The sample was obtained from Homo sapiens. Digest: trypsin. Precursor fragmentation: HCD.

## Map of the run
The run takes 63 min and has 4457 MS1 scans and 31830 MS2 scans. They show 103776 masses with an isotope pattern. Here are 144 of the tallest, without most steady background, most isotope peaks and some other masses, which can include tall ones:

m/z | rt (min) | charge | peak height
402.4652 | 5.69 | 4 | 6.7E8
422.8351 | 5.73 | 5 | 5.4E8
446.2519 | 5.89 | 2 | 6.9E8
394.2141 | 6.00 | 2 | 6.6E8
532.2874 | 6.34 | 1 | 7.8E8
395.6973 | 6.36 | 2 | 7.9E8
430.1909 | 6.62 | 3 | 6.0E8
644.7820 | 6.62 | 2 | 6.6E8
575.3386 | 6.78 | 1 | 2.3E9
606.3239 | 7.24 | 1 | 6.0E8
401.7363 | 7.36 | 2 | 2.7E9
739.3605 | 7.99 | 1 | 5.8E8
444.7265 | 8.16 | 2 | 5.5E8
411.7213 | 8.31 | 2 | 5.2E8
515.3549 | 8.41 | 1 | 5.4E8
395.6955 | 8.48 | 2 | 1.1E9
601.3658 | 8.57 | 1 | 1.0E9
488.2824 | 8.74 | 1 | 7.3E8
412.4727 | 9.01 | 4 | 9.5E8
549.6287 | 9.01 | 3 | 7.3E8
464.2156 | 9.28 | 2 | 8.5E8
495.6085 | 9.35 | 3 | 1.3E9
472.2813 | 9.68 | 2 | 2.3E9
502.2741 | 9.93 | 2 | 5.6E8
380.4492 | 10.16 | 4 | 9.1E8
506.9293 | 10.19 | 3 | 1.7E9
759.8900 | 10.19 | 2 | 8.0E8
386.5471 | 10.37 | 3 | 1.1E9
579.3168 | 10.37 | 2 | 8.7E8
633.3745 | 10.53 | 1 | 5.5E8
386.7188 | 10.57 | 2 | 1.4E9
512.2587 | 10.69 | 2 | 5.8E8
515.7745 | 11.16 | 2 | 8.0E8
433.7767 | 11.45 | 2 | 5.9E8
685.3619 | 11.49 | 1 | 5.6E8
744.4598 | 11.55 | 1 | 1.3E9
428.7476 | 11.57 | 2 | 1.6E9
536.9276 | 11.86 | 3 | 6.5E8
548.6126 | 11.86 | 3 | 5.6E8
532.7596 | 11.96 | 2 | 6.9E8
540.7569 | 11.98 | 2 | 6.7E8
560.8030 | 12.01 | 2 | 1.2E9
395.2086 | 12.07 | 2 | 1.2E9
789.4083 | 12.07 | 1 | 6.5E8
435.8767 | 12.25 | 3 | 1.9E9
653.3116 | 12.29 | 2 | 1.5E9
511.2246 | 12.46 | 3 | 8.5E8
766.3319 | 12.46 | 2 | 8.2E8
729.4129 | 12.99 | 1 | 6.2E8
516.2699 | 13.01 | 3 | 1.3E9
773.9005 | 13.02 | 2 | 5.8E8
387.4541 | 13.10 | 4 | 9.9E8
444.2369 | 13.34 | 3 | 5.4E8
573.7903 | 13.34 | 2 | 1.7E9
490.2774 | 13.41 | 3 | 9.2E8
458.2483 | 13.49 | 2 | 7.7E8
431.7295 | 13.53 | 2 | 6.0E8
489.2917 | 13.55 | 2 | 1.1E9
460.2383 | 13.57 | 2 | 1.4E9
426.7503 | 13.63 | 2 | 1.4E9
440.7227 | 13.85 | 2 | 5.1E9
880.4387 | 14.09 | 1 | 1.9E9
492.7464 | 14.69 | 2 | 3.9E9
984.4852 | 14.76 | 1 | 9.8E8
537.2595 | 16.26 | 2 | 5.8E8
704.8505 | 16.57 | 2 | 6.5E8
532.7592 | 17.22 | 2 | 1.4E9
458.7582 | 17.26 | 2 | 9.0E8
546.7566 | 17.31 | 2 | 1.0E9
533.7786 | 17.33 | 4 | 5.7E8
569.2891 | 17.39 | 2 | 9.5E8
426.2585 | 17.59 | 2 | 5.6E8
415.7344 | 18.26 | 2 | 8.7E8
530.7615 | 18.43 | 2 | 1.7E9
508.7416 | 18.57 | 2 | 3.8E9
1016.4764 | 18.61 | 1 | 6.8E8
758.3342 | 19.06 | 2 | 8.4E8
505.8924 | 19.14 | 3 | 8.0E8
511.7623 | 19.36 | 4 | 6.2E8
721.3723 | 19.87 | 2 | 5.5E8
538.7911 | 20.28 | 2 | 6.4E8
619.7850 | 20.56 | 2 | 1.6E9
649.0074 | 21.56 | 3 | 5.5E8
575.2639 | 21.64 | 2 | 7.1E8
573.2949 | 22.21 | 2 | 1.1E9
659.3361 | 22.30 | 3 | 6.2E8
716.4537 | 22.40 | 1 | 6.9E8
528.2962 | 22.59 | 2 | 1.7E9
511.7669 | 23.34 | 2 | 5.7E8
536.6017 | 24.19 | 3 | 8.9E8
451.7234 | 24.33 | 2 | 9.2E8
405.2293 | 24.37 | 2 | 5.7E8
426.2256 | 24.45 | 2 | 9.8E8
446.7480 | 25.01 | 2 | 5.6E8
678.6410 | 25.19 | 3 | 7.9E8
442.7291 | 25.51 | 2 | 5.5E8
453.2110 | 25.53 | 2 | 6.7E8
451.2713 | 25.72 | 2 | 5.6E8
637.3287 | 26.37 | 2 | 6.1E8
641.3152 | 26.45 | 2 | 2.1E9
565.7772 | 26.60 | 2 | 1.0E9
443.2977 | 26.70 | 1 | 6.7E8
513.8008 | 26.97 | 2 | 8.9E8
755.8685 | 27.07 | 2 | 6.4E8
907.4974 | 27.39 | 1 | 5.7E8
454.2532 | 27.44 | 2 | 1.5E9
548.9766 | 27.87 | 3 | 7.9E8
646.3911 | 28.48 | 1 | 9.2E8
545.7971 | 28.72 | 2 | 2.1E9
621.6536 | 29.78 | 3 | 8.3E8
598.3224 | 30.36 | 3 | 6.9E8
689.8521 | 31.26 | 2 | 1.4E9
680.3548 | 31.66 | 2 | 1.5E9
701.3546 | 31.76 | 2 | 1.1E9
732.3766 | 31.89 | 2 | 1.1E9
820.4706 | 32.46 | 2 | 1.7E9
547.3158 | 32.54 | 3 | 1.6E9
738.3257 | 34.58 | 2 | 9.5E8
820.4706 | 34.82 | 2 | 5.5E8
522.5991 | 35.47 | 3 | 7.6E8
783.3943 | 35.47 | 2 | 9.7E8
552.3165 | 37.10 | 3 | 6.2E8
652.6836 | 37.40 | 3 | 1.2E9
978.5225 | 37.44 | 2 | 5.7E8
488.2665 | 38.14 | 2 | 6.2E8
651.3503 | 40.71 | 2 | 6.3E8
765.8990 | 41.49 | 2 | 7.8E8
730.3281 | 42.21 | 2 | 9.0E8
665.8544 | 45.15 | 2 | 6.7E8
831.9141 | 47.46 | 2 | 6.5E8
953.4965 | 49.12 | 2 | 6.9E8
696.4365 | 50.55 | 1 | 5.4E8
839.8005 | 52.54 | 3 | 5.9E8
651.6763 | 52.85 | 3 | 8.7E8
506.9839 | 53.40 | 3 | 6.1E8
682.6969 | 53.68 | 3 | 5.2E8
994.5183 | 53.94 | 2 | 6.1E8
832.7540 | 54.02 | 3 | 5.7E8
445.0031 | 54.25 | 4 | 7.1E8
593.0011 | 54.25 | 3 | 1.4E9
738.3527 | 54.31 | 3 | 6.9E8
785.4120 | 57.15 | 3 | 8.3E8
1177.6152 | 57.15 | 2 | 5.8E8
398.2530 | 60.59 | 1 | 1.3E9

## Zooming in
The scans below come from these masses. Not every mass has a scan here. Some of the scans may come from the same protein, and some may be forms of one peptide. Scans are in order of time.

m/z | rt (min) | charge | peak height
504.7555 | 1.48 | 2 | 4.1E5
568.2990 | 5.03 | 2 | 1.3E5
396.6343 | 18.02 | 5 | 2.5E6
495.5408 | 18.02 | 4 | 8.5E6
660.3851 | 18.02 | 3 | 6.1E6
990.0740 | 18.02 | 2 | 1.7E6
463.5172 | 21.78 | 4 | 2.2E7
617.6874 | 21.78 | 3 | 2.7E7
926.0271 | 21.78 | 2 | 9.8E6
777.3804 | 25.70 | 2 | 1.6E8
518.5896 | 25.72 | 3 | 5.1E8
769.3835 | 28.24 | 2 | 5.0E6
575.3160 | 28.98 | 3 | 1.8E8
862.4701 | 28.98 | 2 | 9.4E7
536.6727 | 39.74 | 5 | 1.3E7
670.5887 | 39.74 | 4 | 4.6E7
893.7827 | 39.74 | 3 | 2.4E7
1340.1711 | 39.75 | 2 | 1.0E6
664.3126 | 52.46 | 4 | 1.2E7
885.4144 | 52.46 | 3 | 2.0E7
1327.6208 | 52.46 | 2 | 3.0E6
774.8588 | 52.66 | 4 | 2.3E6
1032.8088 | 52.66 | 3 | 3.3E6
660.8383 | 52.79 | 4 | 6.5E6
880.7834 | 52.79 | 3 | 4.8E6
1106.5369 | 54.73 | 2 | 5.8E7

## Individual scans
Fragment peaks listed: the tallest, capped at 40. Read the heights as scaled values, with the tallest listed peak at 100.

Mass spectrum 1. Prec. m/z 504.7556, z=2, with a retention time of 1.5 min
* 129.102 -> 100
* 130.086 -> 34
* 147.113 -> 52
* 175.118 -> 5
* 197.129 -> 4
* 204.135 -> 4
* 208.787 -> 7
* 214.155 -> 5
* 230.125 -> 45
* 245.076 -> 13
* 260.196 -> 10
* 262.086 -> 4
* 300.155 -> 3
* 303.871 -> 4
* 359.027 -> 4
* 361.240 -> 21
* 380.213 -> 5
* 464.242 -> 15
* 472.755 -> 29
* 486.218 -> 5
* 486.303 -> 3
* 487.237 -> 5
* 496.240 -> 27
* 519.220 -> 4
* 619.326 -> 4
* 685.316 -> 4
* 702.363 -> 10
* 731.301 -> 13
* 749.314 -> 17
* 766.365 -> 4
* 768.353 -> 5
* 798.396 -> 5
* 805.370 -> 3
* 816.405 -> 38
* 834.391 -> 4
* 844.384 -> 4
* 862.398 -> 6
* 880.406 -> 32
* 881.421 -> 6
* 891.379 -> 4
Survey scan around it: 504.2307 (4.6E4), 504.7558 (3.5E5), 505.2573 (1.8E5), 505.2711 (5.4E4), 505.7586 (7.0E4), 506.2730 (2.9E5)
Matched peaks:
147.113: y1
260.196: y2
361.240: y3
619.326: y5
766.365: y6
880.406: y7
519.220: b4
749.314: b6
862.398: b7
129.102: y1-H2O
130.086: y1-NH3
702.363: y6-CH4SO
816.405: y7-CH4SO
685.316: b6-CH4SO
731.301: b6-H2O
798.396: b7-CH4SO
844.384: b7-H2O
472.755: p-CH4SO^2+
496.240: p-NH3^2+
262.086: int. NM(ox)
Sequences that fit:
  KNM(ox)EQ(deam)TIK [firm]
From: Myosin-6 (MYH6, P13533) (or a close relative)

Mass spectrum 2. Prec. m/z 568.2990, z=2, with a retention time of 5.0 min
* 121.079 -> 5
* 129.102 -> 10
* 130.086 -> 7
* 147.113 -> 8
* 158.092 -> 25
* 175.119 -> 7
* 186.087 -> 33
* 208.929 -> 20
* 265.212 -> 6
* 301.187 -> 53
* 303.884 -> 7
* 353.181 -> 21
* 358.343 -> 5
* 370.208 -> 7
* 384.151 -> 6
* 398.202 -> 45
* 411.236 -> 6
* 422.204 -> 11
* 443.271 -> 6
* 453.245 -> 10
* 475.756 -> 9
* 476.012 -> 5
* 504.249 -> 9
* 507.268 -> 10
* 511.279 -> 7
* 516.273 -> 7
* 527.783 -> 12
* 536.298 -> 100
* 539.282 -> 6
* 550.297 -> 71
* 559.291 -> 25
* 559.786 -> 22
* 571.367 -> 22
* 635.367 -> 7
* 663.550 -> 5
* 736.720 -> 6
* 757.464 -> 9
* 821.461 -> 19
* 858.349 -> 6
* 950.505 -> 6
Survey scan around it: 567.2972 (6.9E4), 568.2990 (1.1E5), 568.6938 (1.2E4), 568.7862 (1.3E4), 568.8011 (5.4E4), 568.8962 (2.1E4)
Matched peaks:
147.113: y1
507.268: y4
635.367: y5
821.461: y7
411.236: y7^2+
950.505: y8
475.756: y8^2+
511.279: y9^2+
186.087: b2
129.102: y1-H2O
130.086: y1-NH3
443.271: y4-CH4SO
571.367: y5-CH4SO
757.464: y7-CH4SO
384.151: b4-H2O
158.092: a2
536.298: p-CH4SO^2+
559.291: p-H2O^2+
559.786: p-NH3^2+
Sequences that fit:
  NAESVKGM(ox)RK [firm]
From: Myosin-6 (MYH6, P13533) (or a close relative)

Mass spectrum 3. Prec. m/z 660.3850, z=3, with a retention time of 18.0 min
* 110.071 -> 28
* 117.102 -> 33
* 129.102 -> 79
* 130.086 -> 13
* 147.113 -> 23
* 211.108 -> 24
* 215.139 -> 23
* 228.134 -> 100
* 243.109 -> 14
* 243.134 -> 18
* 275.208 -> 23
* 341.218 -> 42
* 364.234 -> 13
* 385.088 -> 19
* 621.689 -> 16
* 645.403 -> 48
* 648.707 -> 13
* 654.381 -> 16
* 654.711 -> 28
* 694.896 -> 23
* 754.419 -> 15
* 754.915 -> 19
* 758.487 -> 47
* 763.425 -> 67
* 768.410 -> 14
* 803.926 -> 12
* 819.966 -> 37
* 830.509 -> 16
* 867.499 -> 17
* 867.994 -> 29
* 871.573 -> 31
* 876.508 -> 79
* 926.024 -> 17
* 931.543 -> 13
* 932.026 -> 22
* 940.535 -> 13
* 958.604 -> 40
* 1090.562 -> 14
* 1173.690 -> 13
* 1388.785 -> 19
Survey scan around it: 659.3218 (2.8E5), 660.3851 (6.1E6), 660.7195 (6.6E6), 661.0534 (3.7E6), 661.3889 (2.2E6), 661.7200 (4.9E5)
Matched peaks:
147.113: y1
275.208: y2
645.403: y5
758.487: y6
871.573: y7
958.604: y8
1173.690: y10
1388.785: y12
694.896: y12^2+
763.425: y13^2+
819.966: y14^2+
876.508: y15^2+
940.535: y16^2+
228.134: b2
341.218: b3
129.102: y1-H2O
130.086: y1-NH3
754.419: y13-H2O^2+
754.915: y13-NH3^2+
867.499: y15-H2O^2+
867.994: y15-NH3^2+
932.026: y16-NH3^2+
211.108: b2-NH3
1090.562: b10-H2O
654.381: p-H2O^3+
654.711: p-NH3^3+
243.109: int. QN
364.234: int. LLH
110.071: imm H
Sequences that fit:
  VQLLHSQNTSLINQKKK [firm]
From: Myosin-6 (MYH6, P13533) (or a close relative)

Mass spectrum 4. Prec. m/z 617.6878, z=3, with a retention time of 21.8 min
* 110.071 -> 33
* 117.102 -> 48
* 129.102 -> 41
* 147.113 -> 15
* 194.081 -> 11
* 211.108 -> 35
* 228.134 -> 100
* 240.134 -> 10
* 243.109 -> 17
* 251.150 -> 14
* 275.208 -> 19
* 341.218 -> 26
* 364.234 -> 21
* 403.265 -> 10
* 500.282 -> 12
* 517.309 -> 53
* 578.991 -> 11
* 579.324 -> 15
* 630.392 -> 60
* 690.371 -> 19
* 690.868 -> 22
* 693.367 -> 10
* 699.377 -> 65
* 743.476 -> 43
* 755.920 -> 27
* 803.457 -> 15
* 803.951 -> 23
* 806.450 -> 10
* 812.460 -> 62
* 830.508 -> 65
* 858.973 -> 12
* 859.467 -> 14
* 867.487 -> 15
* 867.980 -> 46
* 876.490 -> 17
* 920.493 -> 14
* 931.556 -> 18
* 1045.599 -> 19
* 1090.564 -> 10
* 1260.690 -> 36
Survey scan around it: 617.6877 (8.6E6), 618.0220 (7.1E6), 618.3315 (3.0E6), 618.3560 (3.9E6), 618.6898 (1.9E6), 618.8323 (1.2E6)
Compared with scan 3, the neutral mass is about 128.09 Da lighter. Shared peaks include that scan's b2, b3, y1 and y2. Shifted by that mass: that scan's y5 to 517.309 (y4 here), y6 to 630.392 (y5 here), y7 to 743.476 (y6 here), y8 to 830.508 (y7 here), y10 to 1045.599 (y9 here).
Matched peaks:
147.113: y1
275.208: y2
403.265: y3
517.309: y4
630.392: y5
743.476: y6
830.508: y7
931.556: y8
1045.599: y9
1260.690: y11
699.377: y12^2+
755.920: y13^2+
812.460: y14^2+
876.490: y15^2+
228.134: b2
341.218: b3
806.450: b7
920.493: b8
129.102: y1-H2O
500.282: y4-NH3
690.371: y12-H2O^2+
690.868: y12-NH3^2+
803.457: y14-H2O^2+
803.951: y14-NH3^2+
867.487: y15-H2O^2+
867.980: y15-NH3^2+
211.108: b2-NH3
1090.564: b10-H2O
243.109: int. QN
251.150: int. LH
364.234: int. LLH
110.071: imm H
Sequences that fit:
  VQLLHSQNTSLINQKK [firm]
From: Myosin-6 (MYH6, P13533) (or a close relative)

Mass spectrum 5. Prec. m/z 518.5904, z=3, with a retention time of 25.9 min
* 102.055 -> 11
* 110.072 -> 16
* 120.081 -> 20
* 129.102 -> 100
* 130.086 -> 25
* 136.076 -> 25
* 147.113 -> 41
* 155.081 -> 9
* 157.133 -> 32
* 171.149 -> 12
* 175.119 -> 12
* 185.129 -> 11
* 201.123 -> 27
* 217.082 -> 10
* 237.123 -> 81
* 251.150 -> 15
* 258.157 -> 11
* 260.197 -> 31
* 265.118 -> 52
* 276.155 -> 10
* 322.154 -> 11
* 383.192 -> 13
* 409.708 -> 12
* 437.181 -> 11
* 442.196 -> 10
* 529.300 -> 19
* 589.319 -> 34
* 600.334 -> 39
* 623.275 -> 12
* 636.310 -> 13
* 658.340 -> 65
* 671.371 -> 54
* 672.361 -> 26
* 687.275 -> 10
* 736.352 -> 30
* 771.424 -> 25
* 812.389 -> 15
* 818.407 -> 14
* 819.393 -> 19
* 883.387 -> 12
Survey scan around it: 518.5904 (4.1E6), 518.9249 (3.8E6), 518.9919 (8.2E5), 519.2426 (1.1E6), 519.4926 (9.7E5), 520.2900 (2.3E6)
Matched peaks:
147.113: y1
260.197: y2
589.319: y5
736.352: y6
883.387: y7
442.196: y7^2+
529.300: b5
600.334: b6
671.371: b7
818.407: b8
409.708: b8^2+
129.102: y1-H2O
130.086: y1-NH3
672.361: y6-CH4SO
819.393: y7-CH4SO
102.055: imm E
Sequences that fit:
  KAITDAAM(ox)M(ox)AEELK [firm]
From: Myosin-6 (MYH6, P13533) (or a close relative)

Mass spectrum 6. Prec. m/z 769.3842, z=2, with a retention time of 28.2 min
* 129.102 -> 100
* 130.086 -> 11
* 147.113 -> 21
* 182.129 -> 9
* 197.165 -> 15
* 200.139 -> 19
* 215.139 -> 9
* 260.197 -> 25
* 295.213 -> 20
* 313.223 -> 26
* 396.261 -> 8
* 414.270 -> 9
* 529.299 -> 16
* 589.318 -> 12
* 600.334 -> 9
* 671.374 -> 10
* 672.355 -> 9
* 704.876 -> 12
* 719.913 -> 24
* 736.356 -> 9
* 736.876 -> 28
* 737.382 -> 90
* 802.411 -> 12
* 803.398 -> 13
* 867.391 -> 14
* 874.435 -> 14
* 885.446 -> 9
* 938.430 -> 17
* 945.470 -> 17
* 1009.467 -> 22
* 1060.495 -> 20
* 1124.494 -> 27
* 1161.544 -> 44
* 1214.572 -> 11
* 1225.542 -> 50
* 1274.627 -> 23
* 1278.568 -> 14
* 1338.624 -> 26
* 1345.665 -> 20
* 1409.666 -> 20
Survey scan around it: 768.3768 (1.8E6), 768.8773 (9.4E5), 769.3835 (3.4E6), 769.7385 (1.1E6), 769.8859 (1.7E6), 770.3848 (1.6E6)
Compared with scan 5, this peptide measures about 16.00 Da lighter. The peaks in common include that scan's b5, b6, b7, y1, y2, y5 and y6. Shifted by that mass: that scan's b8 to 802.411, y7 to 867.391.
Matched peaks:
147.113: y1
260.197: y2
589.318: y5
736.356: y6
867.391: y7
938.430: y8
1009.467: y9
1124.494: y10
1225.542: y11
1338.624: y12
1409.666: y13
200.139: b2
313.223: b3
414.270: b4
529.299: b5
600.334: b6
671.374: b7
802.411: b8
1278.568: b12
129.102: y1-H2O
130.086: y1-NH3
672.355: y6-CH4SO
803.398: y7-CH4SO
874.435: y8-CH4SO
945.470: y9-CH4SO
1060.495: y10-CH4SO
1161.544: y11-CH4SO
1274.627: y12-CH4SO
1345.665: y13-CH4SO
182.129: b2-H2O
295.213: b3-H2O
396.261: b4-H2O
885.446: b9-CH4SO
1214.572: b12-CH4SO
737.382: p-CH4SO^2+
215.139: int. IT
Sequences that fit:
  KAITDAAMM(ox)AEELK [firm]
From: Myosin-6 (MYH6, P13533) (or a close relative)

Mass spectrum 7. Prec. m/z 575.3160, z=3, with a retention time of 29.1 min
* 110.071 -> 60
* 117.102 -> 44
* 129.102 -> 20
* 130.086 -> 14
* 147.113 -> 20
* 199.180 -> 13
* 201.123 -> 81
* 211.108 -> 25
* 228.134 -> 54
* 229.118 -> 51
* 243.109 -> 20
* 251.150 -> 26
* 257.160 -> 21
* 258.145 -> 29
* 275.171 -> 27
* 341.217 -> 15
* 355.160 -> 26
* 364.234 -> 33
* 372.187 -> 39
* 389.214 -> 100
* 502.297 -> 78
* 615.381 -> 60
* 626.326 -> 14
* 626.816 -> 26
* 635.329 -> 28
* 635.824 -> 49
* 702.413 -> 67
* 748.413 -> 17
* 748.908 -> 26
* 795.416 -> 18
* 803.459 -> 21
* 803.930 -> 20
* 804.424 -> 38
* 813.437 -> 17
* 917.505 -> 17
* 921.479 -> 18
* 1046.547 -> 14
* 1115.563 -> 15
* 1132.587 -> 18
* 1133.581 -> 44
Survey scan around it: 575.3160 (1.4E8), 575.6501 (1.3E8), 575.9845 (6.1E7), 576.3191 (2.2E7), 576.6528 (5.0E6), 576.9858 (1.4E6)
Against scan 4, this peptide measures about 127.12 Da lighter. The peaks in common include that scan's b2, b3 and y1. Shifted by that mass, divided by the ion's charge: that scan's y11 to 1133.581 (y10 here), y12^2+ to 635.824 (y11^2+ here), y14^2+ to 748.908 (y13^2+ here).
Matched peaks:
147.113: y1
275.171: y2
389.214: y3
502.297: y4
615.381: y5
702.413: y6
803.459: y7
917.505: y8
1046.547: y9
1133.581: y10
635.824: y11^2+
748.908: y13^2+
228.134: b2
341.217: b3
921.479: b8
129.102: y1-H2O
130.086: y1-NH3
257.160: y2-H2O
258.145: y2-NH3
372.187: y3-NH3
1115.563: y10-H2O
626.816: y11-H2O^2+
803.930: y14-H2O^2+
804.424: y14-NH3^2+
211.108: b2-NH3
201.123: int. SL
243.109: int. NQ
251.150: int. LH
364.234: int. LLH
110.071: imm H
Sequences that fit:
  VQLLHSQ(deam)NTSLINQK [good]
From: Myosin-6 (MYH6, P13533) (or a close relative)

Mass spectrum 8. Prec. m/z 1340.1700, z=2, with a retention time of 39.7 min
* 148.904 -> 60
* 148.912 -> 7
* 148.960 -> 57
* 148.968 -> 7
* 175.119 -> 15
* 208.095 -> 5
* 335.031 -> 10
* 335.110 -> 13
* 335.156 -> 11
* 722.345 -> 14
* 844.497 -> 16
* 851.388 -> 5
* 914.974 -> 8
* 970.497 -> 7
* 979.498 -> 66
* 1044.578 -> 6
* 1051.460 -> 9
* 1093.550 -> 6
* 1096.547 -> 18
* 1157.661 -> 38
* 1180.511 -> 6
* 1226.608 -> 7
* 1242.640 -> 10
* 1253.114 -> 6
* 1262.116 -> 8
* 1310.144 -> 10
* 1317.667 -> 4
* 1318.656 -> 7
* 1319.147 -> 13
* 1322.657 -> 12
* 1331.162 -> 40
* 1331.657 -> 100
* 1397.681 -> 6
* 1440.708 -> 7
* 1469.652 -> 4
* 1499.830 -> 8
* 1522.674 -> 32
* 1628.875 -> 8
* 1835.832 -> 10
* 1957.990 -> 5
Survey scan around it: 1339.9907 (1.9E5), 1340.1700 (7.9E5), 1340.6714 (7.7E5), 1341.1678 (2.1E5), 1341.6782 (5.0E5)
Matched peaks:
175.119: y1
844.497: y7
1044.578: y9
1157.661: y10
1499.830: y13
1628.875: y14
914.974: y16^2+
1957.990: y17
979.498: y17^2+
1093.550: y19^2+
1226.608: y21^2+
722.345: b6
851.388: b7
1051.460: b9
1180.511: b10
1522.674: b13
1835.832: b16
1253.114: b22^2+
970.497: y17-H2O^2+
1331.162: p-H2O^2+
1331.657: p-NH3^2+
Sequences that fit:
  VQHELDEAEERADIAESQVNKLR [good]
From: Myosin-6 (MYH6, P13533) (or a close relative)

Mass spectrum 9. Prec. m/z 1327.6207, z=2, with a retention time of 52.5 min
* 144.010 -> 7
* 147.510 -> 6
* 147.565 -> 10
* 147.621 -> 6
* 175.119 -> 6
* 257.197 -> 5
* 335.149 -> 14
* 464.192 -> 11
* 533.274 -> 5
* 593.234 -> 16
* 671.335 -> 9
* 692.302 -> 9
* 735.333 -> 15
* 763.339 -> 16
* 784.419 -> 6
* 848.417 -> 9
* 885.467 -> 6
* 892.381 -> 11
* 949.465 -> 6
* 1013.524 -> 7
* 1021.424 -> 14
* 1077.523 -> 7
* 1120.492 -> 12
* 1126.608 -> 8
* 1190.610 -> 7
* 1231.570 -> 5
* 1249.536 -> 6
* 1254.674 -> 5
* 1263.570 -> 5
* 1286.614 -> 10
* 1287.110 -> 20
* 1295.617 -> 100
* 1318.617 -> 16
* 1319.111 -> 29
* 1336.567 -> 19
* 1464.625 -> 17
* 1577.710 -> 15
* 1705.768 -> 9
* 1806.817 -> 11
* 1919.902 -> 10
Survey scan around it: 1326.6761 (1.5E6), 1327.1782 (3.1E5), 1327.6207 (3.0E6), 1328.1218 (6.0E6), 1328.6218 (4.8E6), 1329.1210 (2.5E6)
Matched peaks:
175.119: y1
335.149: y2
464.192: y3
593.234: y4
692.302: y5
763.339: y6
892.381: y7
1021.424: y8
1120.492: y9
1249.536: y10
1336.567: y11
1464.625: y12
1577.710: y13
1705.768: y14
1806.817: y15
1919.902: y16
1263.570: y21^2+
257.197: b2
533.274: b4
735.333: b6
848.417: b7
949.465: b8
1077.523: b9
1190.610: b10
1231.570: y21-CH4SO^2+
671.335: b6-CH4SO
784.419: b7-CH4SO
885.467: b8-CH4SO
1013.524: b9-CH4SO
1126.608: b10-CH4SO
1254.674: b11-CH4SO
1295.617: p-CH4SO^2+
1318.617: p-H2O^2+
1319.111: p-NH3^2+
Sequences that fit:
  KKM(ox)ESDLTQLQSEVEEAVQ(deam)EC(cam)R [firm]
From: Myosin-6 (MYH6, P13533)

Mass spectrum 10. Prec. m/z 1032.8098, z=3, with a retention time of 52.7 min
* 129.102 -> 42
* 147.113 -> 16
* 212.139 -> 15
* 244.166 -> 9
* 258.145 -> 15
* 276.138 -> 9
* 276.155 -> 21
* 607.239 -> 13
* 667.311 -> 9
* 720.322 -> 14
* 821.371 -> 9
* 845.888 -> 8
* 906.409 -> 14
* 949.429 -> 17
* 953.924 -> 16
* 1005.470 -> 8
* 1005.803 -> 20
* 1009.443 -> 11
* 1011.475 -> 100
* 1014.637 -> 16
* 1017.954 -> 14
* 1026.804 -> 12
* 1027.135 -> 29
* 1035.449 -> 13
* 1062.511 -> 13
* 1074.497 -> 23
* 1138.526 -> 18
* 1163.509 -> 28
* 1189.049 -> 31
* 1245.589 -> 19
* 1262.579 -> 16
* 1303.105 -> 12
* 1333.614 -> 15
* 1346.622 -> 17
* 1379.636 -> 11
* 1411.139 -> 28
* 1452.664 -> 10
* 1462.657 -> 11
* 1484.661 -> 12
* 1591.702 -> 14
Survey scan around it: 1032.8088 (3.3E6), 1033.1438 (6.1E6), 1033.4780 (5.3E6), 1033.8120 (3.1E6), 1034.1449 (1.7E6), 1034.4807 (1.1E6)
Matched peaks:
147.113: y1
276.155: y2
906.409: y7
1035.449: y8
1163.509: y9
1262.579: y10
1333.614: y11
667.311: y11^2+
1462.657: y12
1591.702: y13
845.888: y14^2+
953.924: y16^2+
1017.954: y17^2+
1074.497: y18^2+
1138.526: y19^2+
1189.049: y20^2+
1245.589: y21^2+
1303.105: y22^2+
1484.661: y25^2+
276.138: b2
607.239: b5
720.322: b6
821.371: b7
949.429: b8
1062.511: b9
1346.622: b23^2+
1411.139: b24^2+
129.102: y1-H2O
258.145: y2-H2O
1009.443: y17-NH3^2+
1452.664: y25-CH4SO^2+
212.139: b2-CH4SO
1011.475: p-CH4SO^3+
1026.804: p-H2O^3+
1027.135: p-NH3^3+
Sequences that fit:
  KM(ox)ESDLTQLQSEVEEAVQEC(cam)RNAEEK [firm]
From: Myosin-6 (MYH6, P13533)

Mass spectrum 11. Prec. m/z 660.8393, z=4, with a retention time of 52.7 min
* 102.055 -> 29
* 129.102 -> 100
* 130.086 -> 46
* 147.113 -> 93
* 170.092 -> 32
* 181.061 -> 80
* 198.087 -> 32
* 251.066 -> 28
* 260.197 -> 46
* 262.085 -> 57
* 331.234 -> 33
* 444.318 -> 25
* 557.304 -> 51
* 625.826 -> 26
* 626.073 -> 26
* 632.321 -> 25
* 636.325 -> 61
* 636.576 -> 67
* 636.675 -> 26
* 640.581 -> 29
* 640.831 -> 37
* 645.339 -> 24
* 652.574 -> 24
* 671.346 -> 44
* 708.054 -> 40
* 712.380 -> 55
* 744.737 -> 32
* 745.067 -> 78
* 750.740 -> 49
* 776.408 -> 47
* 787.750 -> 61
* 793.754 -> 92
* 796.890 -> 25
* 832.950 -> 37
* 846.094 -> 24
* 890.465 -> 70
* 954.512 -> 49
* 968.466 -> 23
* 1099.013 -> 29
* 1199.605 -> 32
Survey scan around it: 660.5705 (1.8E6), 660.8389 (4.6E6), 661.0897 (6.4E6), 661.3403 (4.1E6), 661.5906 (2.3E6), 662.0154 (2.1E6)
Matched peaks:
147.113: y1
260.197: y2
331.234: y3
444.318: y4
712.380: y12^2+
776.408: y13^2+
832.950: y14^2+
890.465: y15^2+
954.512: y16^2+
636.675: y16^3+
708.054: y18^3+
750.740: y19^3+
793.754: y20^3+
262.085: b2
1099.013: b18^2+
129.102: y1-H2O
130.086: y1-NH3
198.087: b2-CH4SO
102.055: imm E
Sequences that fit:
  NM(ox)EQTIKDLQHRLDEAEQ(deam)IALK [good]
  NM(ox)EQTIKDLQ(deam)HRLDEAEQIALK [speculative]
The site of the modification is ambiguous.
From: Myosin-6 (MYH6, P13533) (or a close relative)

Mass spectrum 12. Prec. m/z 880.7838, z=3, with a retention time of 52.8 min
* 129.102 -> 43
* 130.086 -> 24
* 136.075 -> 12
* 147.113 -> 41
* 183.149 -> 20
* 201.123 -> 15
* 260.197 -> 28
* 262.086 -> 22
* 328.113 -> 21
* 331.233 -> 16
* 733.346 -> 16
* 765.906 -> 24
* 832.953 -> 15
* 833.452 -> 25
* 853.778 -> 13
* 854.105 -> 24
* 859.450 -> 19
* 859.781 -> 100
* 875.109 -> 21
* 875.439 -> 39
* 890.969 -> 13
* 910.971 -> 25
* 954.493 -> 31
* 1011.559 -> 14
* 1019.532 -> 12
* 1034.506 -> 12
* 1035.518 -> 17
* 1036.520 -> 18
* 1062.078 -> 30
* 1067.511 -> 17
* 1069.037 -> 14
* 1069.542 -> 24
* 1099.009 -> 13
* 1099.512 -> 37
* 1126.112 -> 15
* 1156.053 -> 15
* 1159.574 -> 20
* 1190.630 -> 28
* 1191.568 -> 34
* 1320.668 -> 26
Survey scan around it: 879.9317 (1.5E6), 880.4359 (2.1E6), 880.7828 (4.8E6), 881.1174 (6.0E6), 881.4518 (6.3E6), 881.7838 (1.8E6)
Same neutral mass as scan 11, in a different charge state and at about the same time. The peaks in common include scan 11's b2, b18^2+, y1, y2, y3 and y14^2+.
Matched peaks:
147.113: y1
260.197: y2
331.233: y3
832.953: y14^2+
262.086: b2
1099.009: b18^2+
129.102: y1-H2O
130.086: y1-NH3
859.450: p-CH4SO^3+
875.109: p-NH3^3+
1320.668: p^2+
833.452: y14^2+ 13C
875.439: p-NH3^3+ 13C
Sequences that fit:
  NM(ox)EQTIKDLQHRLDEAEQ(deam)IALK [fair]
  NM(ox)EQTIKDLQ(deam)HRLDEAEQIALK [speculative]
The site of the modification is ambiguous.
From: Myosin-6 (MYH6, P13533) (or a close relative)

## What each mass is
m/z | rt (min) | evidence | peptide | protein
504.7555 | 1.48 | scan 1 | KNM(ox)EQ(deam)TIK | MYH6 (or a close relative)
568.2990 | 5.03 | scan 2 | NAESVKGM(ox)RK | MYH6 (or a close relative)
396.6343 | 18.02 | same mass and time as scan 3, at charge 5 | VQLLHSQNTSLINQKKK | MYH6 (or a close relative)
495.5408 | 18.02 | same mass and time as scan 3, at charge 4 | VQLLHSQNTSLINQKKK | MYH6 (or a close relative)
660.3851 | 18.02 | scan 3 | VQLLHSQNTSLINQKKK | MYH6 (or a close relative)
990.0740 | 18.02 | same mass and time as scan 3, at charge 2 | VQLLHSQNTSLINQKKK | MYH6 (or a close relative)
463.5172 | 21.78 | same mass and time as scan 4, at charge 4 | VQLLHSQNTSLINQKK | MYH6 (or a close relative)
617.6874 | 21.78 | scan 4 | VQLLHSQNTSLINQKK | MYH6 (or a close relative)
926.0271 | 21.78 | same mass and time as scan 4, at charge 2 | VQLLHSQNTSLINQKK | MYH6 (or a close relative)
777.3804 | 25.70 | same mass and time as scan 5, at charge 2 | KAITDAAM(ox)M(ox)AEELK | MYH6 (or a close relative)
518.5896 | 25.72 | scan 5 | KAITDAAM(ox)M(ox)AEELK | MYH6 (or a close relative)
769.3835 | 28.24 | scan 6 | KAITDAAMM(ox)AEELK | MYH6 (or a close relative)
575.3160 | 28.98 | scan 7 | VQLLHSQ(deam)NTSLINQK | MYH6 (or a close relative)
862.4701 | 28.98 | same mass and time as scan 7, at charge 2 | VQLLHSQ(deam)NTSLINQK | MYH6 (or a close relative)
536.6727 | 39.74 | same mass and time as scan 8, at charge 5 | VQHELDEAEERADIAESQVNKLR | MYH6 (or a close relative)
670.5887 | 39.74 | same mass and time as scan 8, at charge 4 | VQHELDEAEERADIAESQVNKLR | MYH6 (or a close relative)
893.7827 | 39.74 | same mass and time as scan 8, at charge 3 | VQHELDEAEERADIAESQVNKLR | MYH6 (or a close relative)
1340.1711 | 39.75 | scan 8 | VQHELDEAEERADIAESQVNKLR | MYH6 (or a close relative)
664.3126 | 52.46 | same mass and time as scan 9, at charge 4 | KKM(ox)ESDLTQLQSEVEEAVQ(deam)EC(cam)R | MYH6
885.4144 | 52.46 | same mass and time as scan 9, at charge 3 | KKM(ox)ESDLTQLQSEVEEAVQ(deam)EC(cam)R | MYH6
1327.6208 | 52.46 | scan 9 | KKM(ox)ESDLTQLQSEVEEAVQ(deam)EC(cam)R | MYH6
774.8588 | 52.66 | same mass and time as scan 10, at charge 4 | KM(ox)ESDLTQLQSEVEEAVQEC(cam)RNAEEK | MYH6
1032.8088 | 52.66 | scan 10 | KM(ox)ESDLTQLQSEVEEAVQEC(cam)RNAEEK | MYH6
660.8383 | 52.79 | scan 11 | NM(ox)EQTIKDLQHRLDEAEQ(deam)IALK (site uncertain) | MYH6 (or a close relative)
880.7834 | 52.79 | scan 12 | NM(ox)EQTIKDLQHRLDEAEQ(deam)IALK (site uncertain) | MYH6 (or a close relative)
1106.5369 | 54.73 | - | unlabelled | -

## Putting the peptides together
- Scans 1, 2, 3, 4, 5, 6, 7, 8, 9, 10, 11 and 12: 10 peptides of Myosin-6 (MYH6, P13533). These scans cover residues 1715-1756, 1759-1772, 1786-1808, 1835-1844 and 1901-1923 of its 1939 residues. 8 of the peptides could also come from a close relative.